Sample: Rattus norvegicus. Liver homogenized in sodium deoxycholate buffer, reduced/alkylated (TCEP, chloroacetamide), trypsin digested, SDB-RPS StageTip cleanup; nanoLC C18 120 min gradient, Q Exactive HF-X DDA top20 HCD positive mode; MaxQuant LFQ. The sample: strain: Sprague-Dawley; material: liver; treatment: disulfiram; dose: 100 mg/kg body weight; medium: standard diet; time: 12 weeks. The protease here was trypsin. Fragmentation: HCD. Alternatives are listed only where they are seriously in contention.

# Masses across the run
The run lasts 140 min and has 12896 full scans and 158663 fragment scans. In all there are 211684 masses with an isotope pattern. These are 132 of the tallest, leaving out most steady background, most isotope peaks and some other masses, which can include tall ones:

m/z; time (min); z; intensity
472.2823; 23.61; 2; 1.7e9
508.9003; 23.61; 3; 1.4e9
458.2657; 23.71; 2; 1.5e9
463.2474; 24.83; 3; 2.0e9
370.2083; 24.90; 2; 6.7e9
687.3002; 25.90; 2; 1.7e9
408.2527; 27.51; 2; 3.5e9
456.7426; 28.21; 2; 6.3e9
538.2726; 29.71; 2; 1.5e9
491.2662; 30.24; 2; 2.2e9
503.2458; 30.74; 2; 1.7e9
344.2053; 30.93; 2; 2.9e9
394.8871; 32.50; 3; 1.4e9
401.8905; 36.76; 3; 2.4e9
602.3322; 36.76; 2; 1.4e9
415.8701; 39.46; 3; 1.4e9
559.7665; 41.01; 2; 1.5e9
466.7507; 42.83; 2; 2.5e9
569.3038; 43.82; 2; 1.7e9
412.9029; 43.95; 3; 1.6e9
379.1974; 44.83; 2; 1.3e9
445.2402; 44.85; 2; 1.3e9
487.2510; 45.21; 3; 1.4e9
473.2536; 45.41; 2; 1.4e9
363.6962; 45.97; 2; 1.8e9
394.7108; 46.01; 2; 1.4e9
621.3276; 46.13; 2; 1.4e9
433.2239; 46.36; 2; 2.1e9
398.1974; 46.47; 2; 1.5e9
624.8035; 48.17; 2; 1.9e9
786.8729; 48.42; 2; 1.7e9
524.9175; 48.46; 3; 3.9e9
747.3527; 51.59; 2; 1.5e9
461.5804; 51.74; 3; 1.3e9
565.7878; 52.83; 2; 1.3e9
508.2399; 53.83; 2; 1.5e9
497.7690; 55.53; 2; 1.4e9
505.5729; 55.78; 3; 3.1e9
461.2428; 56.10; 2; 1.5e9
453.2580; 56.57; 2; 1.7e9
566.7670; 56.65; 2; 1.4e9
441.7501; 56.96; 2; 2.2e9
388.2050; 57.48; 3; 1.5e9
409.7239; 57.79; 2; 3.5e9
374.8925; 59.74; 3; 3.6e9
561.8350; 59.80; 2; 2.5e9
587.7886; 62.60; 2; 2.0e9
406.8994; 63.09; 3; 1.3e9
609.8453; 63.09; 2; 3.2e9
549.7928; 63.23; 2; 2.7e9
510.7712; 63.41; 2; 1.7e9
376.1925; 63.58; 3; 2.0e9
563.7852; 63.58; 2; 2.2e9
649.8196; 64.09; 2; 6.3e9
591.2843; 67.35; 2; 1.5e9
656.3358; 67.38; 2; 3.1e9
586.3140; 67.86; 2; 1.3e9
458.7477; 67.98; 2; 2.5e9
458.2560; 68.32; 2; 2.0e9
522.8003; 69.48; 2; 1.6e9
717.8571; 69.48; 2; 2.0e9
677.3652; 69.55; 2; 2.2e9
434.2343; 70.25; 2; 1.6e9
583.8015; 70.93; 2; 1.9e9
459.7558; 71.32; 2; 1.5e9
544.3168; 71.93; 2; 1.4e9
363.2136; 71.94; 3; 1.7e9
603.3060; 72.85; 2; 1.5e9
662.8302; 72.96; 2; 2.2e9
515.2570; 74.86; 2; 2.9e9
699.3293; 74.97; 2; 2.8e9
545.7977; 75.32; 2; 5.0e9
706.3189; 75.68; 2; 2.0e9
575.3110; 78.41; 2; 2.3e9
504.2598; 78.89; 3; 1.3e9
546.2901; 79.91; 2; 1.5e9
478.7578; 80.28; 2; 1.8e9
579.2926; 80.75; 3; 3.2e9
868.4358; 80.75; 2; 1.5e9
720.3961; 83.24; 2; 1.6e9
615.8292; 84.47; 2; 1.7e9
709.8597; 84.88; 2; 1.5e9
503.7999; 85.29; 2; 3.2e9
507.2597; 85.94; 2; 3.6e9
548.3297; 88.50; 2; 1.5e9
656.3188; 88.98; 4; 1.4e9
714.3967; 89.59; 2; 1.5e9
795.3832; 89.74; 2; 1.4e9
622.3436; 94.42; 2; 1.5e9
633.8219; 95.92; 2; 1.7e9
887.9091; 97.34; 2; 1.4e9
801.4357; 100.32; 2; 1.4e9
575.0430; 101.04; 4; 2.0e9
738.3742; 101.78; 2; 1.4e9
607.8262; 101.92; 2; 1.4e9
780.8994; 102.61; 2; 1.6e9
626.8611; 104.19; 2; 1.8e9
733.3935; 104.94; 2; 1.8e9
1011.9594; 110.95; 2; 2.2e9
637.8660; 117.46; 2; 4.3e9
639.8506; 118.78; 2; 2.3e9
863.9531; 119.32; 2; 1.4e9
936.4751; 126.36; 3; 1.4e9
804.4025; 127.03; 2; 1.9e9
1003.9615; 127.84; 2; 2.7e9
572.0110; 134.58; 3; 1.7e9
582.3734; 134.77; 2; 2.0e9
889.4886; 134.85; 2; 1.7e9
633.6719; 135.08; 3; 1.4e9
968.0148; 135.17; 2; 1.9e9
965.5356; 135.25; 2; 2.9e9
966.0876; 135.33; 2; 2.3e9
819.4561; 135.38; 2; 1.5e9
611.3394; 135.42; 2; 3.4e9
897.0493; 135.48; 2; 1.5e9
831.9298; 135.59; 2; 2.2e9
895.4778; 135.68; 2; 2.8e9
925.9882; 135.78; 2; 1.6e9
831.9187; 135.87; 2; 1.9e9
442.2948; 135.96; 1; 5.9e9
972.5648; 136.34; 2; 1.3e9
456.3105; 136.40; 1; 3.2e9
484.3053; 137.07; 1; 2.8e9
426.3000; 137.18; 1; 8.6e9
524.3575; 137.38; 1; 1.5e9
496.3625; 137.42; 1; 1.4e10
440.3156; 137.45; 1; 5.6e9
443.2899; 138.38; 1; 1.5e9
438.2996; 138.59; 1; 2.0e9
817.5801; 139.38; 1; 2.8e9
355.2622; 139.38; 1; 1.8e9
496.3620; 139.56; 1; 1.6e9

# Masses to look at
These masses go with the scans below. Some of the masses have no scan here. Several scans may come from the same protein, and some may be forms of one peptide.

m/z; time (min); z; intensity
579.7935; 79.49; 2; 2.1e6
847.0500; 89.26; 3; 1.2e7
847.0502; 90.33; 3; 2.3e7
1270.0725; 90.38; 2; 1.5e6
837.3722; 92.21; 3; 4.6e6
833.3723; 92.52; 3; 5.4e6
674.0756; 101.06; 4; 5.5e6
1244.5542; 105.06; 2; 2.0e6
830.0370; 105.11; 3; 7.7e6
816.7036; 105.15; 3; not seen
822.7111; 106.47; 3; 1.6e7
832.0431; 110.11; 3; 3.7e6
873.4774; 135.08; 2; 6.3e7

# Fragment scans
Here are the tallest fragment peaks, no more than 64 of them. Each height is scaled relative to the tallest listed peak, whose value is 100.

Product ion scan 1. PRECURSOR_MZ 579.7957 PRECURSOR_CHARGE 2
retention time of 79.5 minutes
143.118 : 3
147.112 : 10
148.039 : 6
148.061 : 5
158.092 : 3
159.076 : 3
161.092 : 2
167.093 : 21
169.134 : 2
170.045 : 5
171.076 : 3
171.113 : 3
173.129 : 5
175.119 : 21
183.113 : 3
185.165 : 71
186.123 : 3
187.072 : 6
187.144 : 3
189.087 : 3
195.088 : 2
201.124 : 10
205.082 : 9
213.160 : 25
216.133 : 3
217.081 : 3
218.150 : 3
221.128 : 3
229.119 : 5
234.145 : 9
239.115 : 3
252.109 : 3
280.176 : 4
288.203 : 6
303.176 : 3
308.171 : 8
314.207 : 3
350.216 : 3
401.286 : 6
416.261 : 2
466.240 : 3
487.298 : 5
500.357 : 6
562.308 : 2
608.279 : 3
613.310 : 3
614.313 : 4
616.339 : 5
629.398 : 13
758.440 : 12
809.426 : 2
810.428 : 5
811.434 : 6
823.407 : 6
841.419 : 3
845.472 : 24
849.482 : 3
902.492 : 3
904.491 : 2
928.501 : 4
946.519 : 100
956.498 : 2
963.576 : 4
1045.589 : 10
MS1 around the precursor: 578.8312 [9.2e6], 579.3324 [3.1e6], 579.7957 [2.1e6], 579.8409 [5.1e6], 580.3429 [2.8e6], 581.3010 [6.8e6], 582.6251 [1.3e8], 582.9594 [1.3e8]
Peak identities: 148.061 (y1), 205.082 (y2), 213.160 (b2), 350.216 (b3), 841.419 (b7), 187.072 (y2-H2O), 823.407 (b7-H2O), 185.165 (a2)
Top candidate: VIHNEFTLGE
Certainty: more likely than not, 65%
Alternative assignments: something unlisted [less likely, 35%]
From: Fatty acid-binding protein, liver (Fabp1, P02692), if the peptide is right

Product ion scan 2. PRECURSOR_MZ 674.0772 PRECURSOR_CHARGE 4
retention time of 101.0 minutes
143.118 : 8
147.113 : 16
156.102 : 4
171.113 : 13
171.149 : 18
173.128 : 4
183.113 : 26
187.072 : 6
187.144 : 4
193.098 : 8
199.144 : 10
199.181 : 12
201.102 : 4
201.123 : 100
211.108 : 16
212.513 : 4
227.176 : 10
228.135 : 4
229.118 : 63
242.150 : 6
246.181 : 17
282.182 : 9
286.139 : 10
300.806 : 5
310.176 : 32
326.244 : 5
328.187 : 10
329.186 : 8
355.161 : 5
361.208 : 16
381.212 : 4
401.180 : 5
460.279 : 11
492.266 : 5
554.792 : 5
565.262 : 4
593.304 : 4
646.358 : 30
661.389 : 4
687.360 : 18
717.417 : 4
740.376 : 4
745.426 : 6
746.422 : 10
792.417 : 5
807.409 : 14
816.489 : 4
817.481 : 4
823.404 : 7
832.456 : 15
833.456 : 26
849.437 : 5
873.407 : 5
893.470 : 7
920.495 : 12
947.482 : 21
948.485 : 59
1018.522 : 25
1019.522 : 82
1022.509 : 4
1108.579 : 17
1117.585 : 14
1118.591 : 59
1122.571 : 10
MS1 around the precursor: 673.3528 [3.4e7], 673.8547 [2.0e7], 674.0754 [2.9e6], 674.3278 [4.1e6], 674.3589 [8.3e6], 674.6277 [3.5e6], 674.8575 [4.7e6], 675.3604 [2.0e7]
Peak identities: 147.113 (y1), 246.181 (y2), 661.389 (y6), 792.417 (y7), 893.470 (y8), 1022.509 (y9), 593.304 (b5), 740.376 (b6), 1117.585 (y10-H2O), 1118.591 (y10-NH3), 823.404 (b7-H2O), 1122.571 (b10-H2O)
Top candidate: VIHNEFTLGEEC(cam)ELETMTGEKVK
Certainty: highly likely, 90%
From: Fatty acid-binding protein, liver (Fabp1, P02692)
Apparently also in the isolation window: EVVADSVWVDVK, 2+, precursor 673.35. Ions: 229.118 (b2), 328.187 (b3), 361.208 (y3), 460.279 (y4), 646.358 (y5), 745.426 (y6), 832.456 (y7), 947.482 (y8), 1018.522 (y9)

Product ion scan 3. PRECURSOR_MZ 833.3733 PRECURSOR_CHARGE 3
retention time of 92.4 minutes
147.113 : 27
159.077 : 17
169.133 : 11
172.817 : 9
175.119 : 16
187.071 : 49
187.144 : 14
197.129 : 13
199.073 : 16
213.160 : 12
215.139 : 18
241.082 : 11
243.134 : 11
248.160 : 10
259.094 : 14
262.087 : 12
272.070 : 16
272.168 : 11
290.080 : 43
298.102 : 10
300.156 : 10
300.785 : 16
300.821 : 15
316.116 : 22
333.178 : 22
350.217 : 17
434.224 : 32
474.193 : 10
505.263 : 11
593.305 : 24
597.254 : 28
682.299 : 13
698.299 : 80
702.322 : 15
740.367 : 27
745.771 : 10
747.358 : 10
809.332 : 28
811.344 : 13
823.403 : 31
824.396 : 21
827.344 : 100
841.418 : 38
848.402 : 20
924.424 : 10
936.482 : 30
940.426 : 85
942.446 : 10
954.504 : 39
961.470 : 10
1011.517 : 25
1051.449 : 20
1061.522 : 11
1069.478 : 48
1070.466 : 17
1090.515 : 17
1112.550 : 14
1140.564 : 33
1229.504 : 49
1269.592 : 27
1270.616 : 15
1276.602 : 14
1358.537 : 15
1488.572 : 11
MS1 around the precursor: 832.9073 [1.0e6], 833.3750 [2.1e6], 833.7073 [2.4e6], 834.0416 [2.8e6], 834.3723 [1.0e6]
Compared with scan 2, this peptide measures about 195.18 Da lighter. The peaks in common include that scan's b5, b6 and y1. Moved by the same mass: that scan's y8 to 698.299 (y6 here), y9 to 827.344 (y7 here).
Peak identities: 147.113 (y1), 333.178 (y3), 434.224 (y4), 597.254 (y5), 698.299 (y6), 827.344 (y7), 940.426 (y8), 1069.478 (y9), 1229.504 (y10), 1358.537 (y11), 213.160 (b2), 350.217 (b3), 593.305 (b5), 740.367 (b6), 841.418 (b7), 954.504 (b8), 1011.517 (b9), 1140.564 (b10), 1269.592 (b11), 809.332 (y7-H2O), 1051.449 (y9-H2O), 823.403 (b7-H2O), 824.396 (b7-NH3), 936.482 (b8-H2O), 159.077 (int TG), 187.071 (int GE), 187.144 (int TL-CO), 197.129 (int TL-H2O), 215.139 (int TL), 241.082 (int EE-H2O), 243.134 (int EL), 259.094 (int EE), 262.087 (int EC(cam)-CO), 272.070 (int EC(cam)-H2O), 290.080 (int EC(cam)), 298.102 (int GEE-H2O), 300.156 (int LGE), 316.116 (int GEE)
Top candidate: VIHNEFTLGEEC(cam)ELETM(diox)TGEK
Certainty: highly likely, 90%
From: Fatty acid-binding protein, liver (Fabp1, P02692)

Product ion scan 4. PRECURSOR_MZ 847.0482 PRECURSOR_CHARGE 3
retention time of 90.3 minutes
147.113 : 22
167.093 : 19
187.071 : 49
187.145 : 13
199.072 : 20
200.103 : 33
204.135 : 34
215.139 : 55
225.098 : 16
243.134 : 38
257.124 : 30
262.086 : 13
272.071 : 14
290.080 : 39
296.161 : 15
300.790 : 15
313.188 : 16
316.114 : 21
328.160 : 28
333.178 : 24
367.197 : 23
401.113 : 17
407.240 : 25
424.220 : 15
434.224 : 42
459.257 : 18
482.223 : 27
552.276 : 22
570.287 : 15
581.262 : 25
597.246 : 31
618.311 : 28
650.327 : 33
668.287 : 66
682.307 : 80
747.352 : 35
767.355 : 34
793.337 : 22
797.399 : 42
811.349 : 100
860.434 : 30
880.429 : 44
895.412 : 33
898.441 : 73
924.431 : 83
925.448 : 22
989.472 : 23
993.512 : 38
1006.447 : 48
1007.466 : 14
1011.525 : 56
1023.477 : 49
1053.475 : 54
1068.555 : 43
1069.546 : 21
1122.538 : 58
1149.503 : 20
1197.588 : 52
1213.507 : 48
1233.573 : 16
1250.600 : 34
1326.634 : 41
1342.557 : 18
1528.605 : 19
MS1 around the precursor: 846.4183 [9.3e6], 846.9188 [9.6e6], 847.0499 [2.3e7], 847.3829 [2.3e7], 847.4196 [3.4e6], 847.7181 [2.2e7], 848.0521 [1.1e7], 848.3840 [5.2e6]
Compared with scan 3, the neutral mass is about 41.02 Da heavier. Shared peaks include that scan's y1, y3 and y4.
Peak identities: 147.113 (y1), 333.178 (y3), 167.093 (y3²⁺), 434.224 (y4), 581.262 (y5), 682.307 (y6), 811.349 (y7), 924.431 (y8), 1053.475 (y9), 1213.507 (y10), 1342.557 (y11), 1528.605 (y13), 407.240 (b3), 650.327 (b5), 797.399 (b6), 898.441 (b7), 1011.525 (b8), 1068.555 (b9), 1197.588 (b10), 1326.634 (b11), 618.311 (y6-CH4SO), 747.352 (y7-CH4SO), 793.337 (y7-H2O), 860.434 (y8-CH4SO), 1149.503 (y10-CH4SO), 880.429 (b7-H2O), 993.512 (b8-H2O), 187.071 (int GE), 187.145 (int TL-CO), 215.139 (int TL), 243.134 (int EL), 262.086 (int EC(cam)-CO), 272.071 (int EC(cam)-H2O), 290.080 (int EC(cam)), 316.114 (int GEE)
Top candidate: VIH(cam)NEFTLGEEC(cam)ELETM(ox)TGEK
Certainty: more likely than not, 70%
Alternative assignments: something unlisted [less likely, 30%]
From: Fatty acid-binding protein, liver (Fabp1, P02692), if the peptide is right

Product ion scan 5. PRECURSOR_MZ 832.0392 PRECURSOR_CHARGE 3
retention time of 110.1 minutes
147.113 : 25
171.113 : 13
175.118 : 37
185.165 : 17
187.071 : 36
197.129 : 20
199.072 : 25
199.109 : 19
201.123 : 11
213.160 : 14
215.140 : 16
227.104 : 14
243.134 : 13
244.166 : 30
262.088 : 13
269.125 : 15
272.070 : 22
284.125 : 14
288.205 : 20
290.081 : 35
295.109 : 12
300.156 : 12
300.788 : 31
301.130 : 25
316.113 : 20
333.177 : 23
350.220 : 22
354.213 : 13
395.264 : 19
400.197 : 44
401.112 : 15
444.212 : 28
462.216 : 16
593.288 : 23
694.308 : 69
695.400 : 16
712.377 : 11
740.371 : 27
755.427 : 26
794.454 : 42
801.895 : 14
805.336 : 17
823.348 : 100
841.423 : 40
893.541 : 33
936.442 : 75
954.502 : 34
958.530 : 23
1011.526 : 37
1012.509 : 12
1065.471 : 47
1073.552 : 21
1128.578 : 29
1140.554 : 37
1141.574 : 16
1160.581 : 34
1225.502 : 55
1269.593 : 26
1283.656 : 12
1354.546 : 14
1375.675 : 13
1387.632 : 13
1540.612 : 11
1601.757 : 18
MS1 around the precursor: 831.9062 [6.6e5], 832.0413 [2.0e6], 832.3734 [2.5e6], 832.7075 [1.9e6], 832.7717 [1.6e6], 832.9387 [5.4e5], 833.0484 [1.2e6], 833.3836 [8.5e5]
Against scan 3, the neutral mass is about 4.00 Da lighter. Recurring here: that scan's b6, b7, b8, b9, b10, b11, y1 and y3. Moved by the same mass: that scan's y6 to 694.308, y7 to 823.348, y8 to 936.442, y9 to 1065.471, y10 to 1225.502.
Peak identities: 147.113 (y1), 333.177 (y3), 462.216 (y4), 694.308 (y6), 823.348 (y7), 936.442 (y8), 1065.471 (y9), 1225.502 (y10), 1354.546 (y11), 1540.612 (y13), 213.160 (b2), 350.220 (b3), 740.371 (b6), 841.423 (b7), 954.502 (b8), 1011.526 (b9), 1140.554 (b10), 1269.593 (b11), 444.212 (y4-H2O), 805.336 (y7-H2O), 185.165 (a2), 712.377 (a6), 171.113 (int LG), 187.071 (int GE), 197.129 (int TL-H2O), 215.140 (int TL), 243.134 (int EL), 262.088 (int EC(cam)-CO), 272.070 (int EC(cam)-H2O), 290.081 (int EC(cam)), 300.156 (int LGE), 316.113 (int GEE)
Top candidate: VIHNEFTLGEEC(cam)ELETMT(fo)GEK
Certainty: highly likely, 85%
Alternative assignments: something unlisted [less likely, 15%]
From: Fatty acid-binding protein, liver (Fabp1, P02692)

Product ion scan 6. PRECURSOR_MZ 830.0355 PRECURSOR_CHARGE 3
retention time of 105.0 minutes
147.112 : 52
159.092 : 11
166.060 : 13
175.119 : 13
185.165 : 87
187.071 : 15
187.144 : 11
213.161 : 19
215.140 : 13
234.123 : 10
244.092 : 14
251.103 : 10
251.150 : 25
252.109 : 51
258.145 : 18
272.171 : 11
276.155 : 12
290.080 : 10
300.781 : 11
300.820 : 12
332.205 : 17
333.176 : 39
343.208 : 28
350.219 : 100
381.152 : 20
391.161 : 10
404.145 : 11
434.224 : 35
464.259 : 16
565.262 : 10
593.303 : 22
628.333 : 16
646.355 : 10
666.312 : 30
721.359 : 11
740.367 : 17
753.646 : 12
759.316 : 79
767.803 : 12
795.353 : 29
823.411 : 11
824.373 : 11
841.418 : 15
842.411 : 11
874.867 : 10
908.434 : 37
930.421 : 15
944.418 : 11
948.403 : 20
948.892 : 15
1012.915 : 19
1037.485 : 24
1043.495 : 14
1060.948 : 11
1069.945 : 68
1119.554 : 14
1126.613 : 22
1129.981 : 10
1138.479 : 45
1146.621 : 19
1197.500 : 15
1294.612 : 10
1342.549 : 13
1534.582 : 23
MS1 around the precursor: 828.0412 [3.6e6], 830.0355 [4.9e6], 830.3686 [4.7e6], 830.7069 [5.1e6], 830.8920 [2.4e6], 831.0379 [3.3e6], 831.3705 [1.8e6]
Relative to scan 5, this peptide measures about 6.01 Da lighter. Shared peaks include scan 5's b2, b3, b6, b7, y1 and y3. Moved by the same mass: scan 5's y13 to 1534.582.
Peak identities: 147.112 (y1), 276.155 (y2), 333.176 (y3), 434.224 (y4), 565.262 (y5), 666.312 (y6), 795.353 (y7), 908.434 (y8), 1037.485 (y9), 1197.500 (y10), 1534.582 (y13), 767.803 (y13²⁺), 874.867 (y15²⁺), 948.403 (y16²⁺), 1012.915 (y17²⁺), 1069.945 (y18²⁺), 1138.479 (y19²⁺), 759.316 (y19³⁺), 213.161 (b2), 350.219 (b3), 464.259 (b4), 593.303 (b5), 740.367 (b6), 841.418 (b7), 258.145 (y2-H2O), 1060.948 (y18-H2O²⁺), 332.205 (b3-H2O), 823.411 (b7-H2O), 185.165 (a2), 824.373 (prec-NH3³⁺), 187.071 (int GE), 187.144 (int TL-CO), 215.140 (int TL), 244.092 (int NE), 251.150 (int IH), 252.109 (int HN), 290.080 (int C(cam)E), 381.152 (int HNE), 391.161 (int NEF)
Top candidate: VIHNEFTLGEEC(cam)ELETMTGEK with a sodium ion in place of a proton (+21.982 Da); the site is not settled
Certainty: highly likely, 90%
From: Fatty acid-binding protein, liver (Fabp1, P02692)

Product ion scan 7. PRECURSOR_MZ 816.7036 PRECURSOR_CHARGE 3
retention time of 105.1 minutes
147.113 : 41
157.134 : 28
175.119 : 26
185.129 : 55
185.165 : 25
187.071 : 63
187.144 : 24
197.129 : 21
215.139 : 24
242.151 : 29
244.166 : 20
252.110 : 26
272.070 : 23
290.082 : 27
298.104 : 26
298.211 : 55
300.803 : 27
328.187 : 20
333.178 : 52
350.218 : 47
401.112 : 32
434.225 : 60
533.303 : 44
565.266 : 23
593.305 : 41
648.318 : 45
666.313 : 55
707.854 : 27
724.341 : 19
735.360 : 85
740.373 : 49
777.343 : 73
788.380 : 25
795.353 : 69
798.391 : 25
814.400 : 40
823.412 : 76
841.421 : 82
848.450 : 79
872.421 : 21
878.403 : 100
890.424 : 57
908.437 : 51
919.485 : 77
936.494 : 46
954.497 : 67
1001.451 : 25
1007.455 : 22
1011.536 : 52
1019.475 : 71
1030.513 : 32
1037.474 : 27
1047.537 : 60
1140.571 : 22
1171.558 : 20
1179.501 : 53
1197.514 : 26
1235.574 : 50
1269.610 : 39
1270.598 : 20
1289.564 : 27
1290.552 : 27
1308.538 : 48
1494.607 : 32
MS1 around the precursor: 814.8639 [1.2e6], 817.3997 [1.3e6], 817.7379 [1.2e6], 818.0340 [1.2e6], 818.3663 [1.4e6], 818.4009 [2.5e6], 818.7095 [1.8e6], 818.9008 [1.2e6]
Peak identities: nothing assigned
Top candidate: none found

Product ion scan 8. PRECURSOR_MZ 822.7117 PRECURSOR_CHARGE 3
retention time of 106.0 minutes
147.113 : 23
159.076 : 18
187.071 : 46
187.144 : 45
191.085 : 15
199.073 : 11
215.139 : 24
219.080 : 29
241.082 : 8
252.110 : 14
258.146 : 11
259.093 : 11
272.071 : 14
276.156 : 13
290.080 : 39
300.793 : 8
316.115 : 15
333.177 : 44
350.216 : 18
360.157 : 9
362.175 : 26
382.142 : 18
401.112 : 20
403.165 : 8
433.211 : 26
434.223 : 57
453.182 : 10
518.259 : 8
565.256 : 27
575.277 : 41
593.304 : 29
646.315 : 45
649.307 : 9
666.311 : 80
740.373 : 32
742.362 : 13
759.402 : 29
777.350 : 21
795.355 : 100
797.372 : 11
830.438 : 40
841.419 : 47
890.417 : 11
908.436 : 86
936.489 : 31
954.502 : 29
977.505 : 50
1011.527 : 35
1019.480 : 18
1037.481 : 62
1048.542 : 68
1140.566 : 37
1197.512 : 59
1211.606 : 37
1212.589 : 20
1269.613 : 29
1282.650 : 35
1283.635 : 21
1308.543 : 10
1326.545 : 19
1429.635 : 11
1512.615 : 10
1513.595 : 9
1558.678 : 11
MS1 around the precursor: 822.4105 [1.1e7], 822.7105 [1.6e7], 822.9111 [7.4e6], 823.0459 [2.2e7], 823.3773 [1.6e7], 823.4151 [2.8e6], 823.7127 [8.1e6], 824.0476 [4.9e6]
Against scan 6, this peptide measures about 21.97 Da lighter. Recurring here: scan 6's y2, y3, y4, y6, y7, y8, y9 and y10. Shifted by that mass: that scan's y13 to 1512.615.
Peak identities: 147.113 (y1), 276.156 (y2), 333.177 (y3), 434.223 (y4), 666.311 (y6), 795.355 (y7), 908.436 (y8), 1037.481 (y9), 1197.512 (y10), 1326.545 (y11), 1512.615 (y13), 350.216 (b3), 593.304 (b5), 740.373 (b6), 841.419 (b7), 954.502 (b8), 1011.527 (b9), 1140.566 (b10), 1269.613 (b11), 1429.635 (b12), 1558.678 (b13), 258.146 (y2-H2O), 777.350 (y7-H2O), 890.417 (y8-H2O), 1019.480 (y9-H2O), 1308.543 (y11-H2O), 362.175 (b6-NH3²⁺), 936.489 (b8-H2O), 159.076 (int TG), 187.071 (int GE), 241.082 (int EE-H2O), 252.110 (int HN), 259.093 (int EE), 272.071 (int EC(cam)-H2O), 290.080 (int EC(cam)), 316.115 (int GEE), 403.165 (int C(cam)EL)
Top candidate: VIHNEFTLGEEC(cam)ELETMTGEK
Certainty: almost certain, 99%
From: Fatty acid-binding protein, liver (Fabp1, P02692)
Apparently also in the isolation window: TLM(ox)AYAFALAGNQEK, 2+, precursor 822.41. Ions: 215.139 (b2), 433.211 (b4), 518.259 (y4), 575.277 (y5), 646.315 (y6), 759.402 (y7), 830.438 (y8), 977.505 (y9), 1048.542 (y10), 1211.606 (y11)

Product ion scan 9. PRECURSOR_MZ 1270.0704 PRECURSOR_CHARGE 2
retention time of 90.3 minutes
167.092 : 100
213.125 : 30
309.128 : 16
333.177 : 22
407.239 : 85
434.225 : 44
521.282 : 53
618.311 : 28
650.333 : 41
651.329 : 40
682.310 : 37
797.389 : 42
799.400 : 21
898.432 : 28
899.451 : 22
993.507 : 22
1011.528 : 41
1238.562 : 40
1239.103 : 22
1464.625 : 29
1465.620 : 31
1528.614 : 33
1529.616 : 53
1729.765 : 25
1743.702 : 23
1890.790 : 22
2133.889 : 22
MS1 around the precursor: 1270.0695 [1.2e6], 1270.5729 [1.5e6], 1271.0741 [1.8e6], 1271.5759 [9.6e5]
Peak identities: 333.177 (y3), 434.225 (y4), 682.310 (y6), 1528.614 (y13), 407.239 (b3), 521.282 (b4), 650.333 (b5), 797.389 (b6), 898.432 (b7), 1011.528 (b8), 618.311 (y6-CH4SO), 1464.625 (y13-CH4SO), 993.507 (b8-H2O), 1465.620 (y13-CH4SO iso1), 1529.616 (y13 iso1)
Top candidate: (cam)-VIHNEFTLGEEC(cam)ELETM(ox)TGEK
Certainty: less likely, 25%
Alternative assignments: VIH(cam)NEFTLGEEC(cam)ELETM(ox)TGEK [less likely, 15%]; something unlisted [about even, 60%]
Positional isomers that this scan does not fully resolve.
From: Fatty acid-binding protein, liver (Fabp1, P02692), if the peptide is right

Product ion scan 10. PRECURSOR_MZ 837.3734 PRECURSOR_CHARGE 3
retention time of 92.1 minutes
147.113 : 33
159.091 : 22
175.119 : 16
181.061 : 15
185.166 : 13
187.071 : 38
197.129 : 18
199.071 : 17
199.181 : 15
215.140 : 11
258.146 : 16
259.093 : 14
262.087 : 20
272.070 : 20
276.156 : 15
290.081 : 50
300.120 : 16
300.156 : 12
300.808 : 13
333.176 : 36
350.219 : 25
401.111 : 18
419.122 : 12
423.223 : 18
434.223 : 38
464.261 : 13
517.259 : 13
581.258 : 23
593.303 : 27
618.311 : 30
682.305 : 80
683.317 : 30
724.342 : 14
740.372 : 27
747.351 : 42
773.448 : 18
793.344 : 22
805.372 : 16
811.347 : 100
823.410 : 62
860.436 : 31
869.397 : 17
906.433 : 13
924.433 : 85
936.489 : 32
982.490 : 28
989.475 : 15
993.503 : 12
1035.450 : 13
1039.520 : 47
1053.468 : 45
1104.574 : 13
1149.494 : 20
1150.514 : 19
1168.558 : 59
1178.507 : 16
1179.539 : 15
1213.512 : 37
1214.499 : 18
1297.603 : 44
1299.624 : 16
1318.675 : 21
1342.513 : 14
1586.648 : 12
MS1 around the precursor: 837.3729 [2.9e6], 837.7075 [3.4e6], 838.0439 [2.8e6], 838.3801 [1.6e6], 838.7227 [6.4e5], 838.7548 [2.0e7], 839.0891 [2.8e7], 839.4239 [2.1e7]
Against scan 5, this peptide measures about 16.00 Da heavier. Shared peaks include that scan's b3, b6, y1 and y3.
Peak identities: 147.113 (y1), 276.156 (y2), 333.176 (y3), 434.223 (y4), 581.258 (y5), 682.305 (y6), 811.347 (y7), 924.433 (y8), 1053.468 (y9), 1213.512 (y10), 350.219 (b3), 464.261 (b4), 593.303 (b5), 740.372 (b6), 982.490 (b8), 1039.520 (b9), 1168.558 (b10), 1297.603 (b11), 258.146 (y2-H2O), 517.259 (y5-CH4SO), 618.311 (y6-CH4SO), 747.351 (y7-CH4SO), 793.344 (y7-H2O), 860.436 (y8-CH4SO), 906.433 (y8-H2O), 989.475 (y9-CH4SO), 1035.450 (y9-H2O), 185.166 (a2), 187.071 (int GE), 259.093 (int EE), 262.087 (int EC(cam)-CO), 272.070 (int EC(cam)-H2O), 290.081 (int EC(cam)), 300.156 (int T(fo)LG), 401.111 (int EEC(cam)-H2O), 419.122 (int EEC(cam))
Top candidate: VIHNEFT(fo)LGEEC(cam)ELETM(ox)TGEK
Certainty: about even, 55%
Alternative assignments: something unlisted [about even, 45%]
From: Fatty acid-binding protein, liver (Fabp1, P02692), if the peptide is right

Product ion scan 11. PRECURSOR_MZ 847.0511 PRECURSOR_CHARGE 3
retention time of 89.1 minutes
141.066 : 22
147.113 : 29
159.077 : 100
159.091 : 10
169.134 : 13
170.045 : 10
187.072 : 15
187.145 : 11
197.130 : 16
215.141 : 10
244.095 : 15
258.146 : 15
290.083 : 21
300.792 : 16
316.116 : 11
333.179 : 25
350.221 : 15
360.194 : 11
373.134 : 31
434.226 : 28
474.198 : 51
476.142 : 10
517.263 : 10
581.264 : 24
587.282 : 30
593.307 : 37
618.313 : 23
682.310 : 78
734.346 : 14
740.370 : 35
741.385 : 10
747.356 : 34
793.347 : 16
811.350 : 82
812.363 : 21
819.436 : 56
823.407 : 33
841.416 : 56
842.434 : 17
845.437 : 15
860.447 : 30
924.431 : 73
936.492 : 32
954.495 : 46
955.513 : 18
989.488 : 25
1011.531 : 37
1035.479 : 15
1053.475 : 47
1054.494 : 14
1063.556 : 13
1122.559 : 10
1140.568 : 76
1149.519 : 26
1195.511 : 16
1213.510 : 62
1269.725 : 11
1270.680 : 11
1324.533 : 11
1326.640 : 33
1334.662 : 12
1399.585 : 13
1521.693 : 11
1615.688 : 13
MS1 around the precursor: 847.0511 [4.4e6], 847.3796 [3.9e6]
Against scan 8, the neutral mass is about 73.02 Da heavier. Recurring here: that scan's b6, b7, b8, b9, b10, y1, y3 and y4. Shifted by that mass: scan 8's y11 to 1399.585.
Peak identities: 147.113 (y1), 333.179 (y3), 434.226 (y4), 581.264 (y5), 682.310 (y6), 811.350 (y7), 924.431 (y8), 1053.475 (y9), 1213.510 (y10), 1399.585 (y11), 350.221 (b3), 593.307 (b5), 740.370 (b6), 841.416 (b7), 954.495 (b8), 1011.531 (b9), 1140.568 (b10), 1326.640 (b11), 1615.688 (b13), 258.146 (y2-H2O), 517.263 (y5-CH4SO), 618.313 (y6-CH4SO), 747.356 (y7-CH4SO), 793.347 (y7-H2O), 989.488 (y9-CH4SO), 1035.479 (y9-H2O), 1149.519 (y10-CH4SO), 1195.511 (y10-H2O), 823.407 (b7-H2O), 936.492 (b8-H2O), 1122.559 (b10-H2O), 141.066 (int TG-H2O), 159.077 (int TG), 187.072 (int GE), 187.145 (int TL-CO), 197.130 (int TL-H2O), 215.141 (int TL), 244.095 (int NE), 290.083 (int C(cam)E), 316.116 (int EE(cam)), 373.134 (int GEE(cam))
Top candidate: VIHNEFTLGEE(cam)C(cam)ELETM(ox)TGEK
Certainty: highly likely, 90%
From: Fatty acid-binding protein, liver (Fabp1, P02692)

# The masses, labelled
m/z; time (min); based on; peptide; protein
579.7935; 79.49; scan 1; VIHNEFTLGE (uncertain); Fabp1, if the peptide is right
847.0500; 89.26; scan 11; VIHNEFTLGEE(cam)C(cam)ELETM(ox)TGEK; Fabp1
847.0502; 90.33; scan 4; VIH(cam)NEFTLGEEC(cam)ELETM(ox)TGEK (uncertain); Fabp1, if the peptide is right
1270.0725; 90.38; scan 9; (cam)-VIHNEFTLGEEC(cam)ELETM(ox)TGEK (only a guess); Fabp1, if the peptide is right
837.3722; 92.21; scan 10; VIHNEFT(fo)LGEEC(cam)ELETM(ox)TGEK (uncertain); Fabp1, if the peptide is right
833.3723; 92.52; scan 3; VIHNEFTLGEEC(cam)ELETM(diox)TGEK; Fabp1
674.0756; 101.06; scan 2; VIHNEFTLGEEC(cam)ELETMTGEKVK; Fabp1
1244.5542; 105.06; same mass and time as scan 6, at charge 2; VIHNEFTLGEEC(cam)ELETMTGEK plus a sodium ion in place of a proton (+21.982 Da), site not determined; Fabp1
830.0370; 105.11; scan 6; VIHNEFTLGEEC(cam)ELETMTGEK with a sodium ion in place of a proton (+21.982 Da) (unlocalised); Fabp1
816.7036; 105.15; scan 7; unassigned; -
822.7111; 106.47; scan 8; VIHNEFTLGEEC(cam)ELETMTGEK; Fabp1
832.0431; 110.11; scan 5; VIHNEFTLGEEC(cam)ELETMT(fo)GEK; Fabp1
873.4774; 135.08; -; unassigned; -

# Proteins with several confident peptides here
- Scans 2, 3, 5, 6, 8 and 11: 2 peptides of Fatty acid-binding protein, liver (Fabp1, P02692). These scans cover residues 58-80 of its 127 residues. Scans 1, 4, 9 and 10 may belong here too.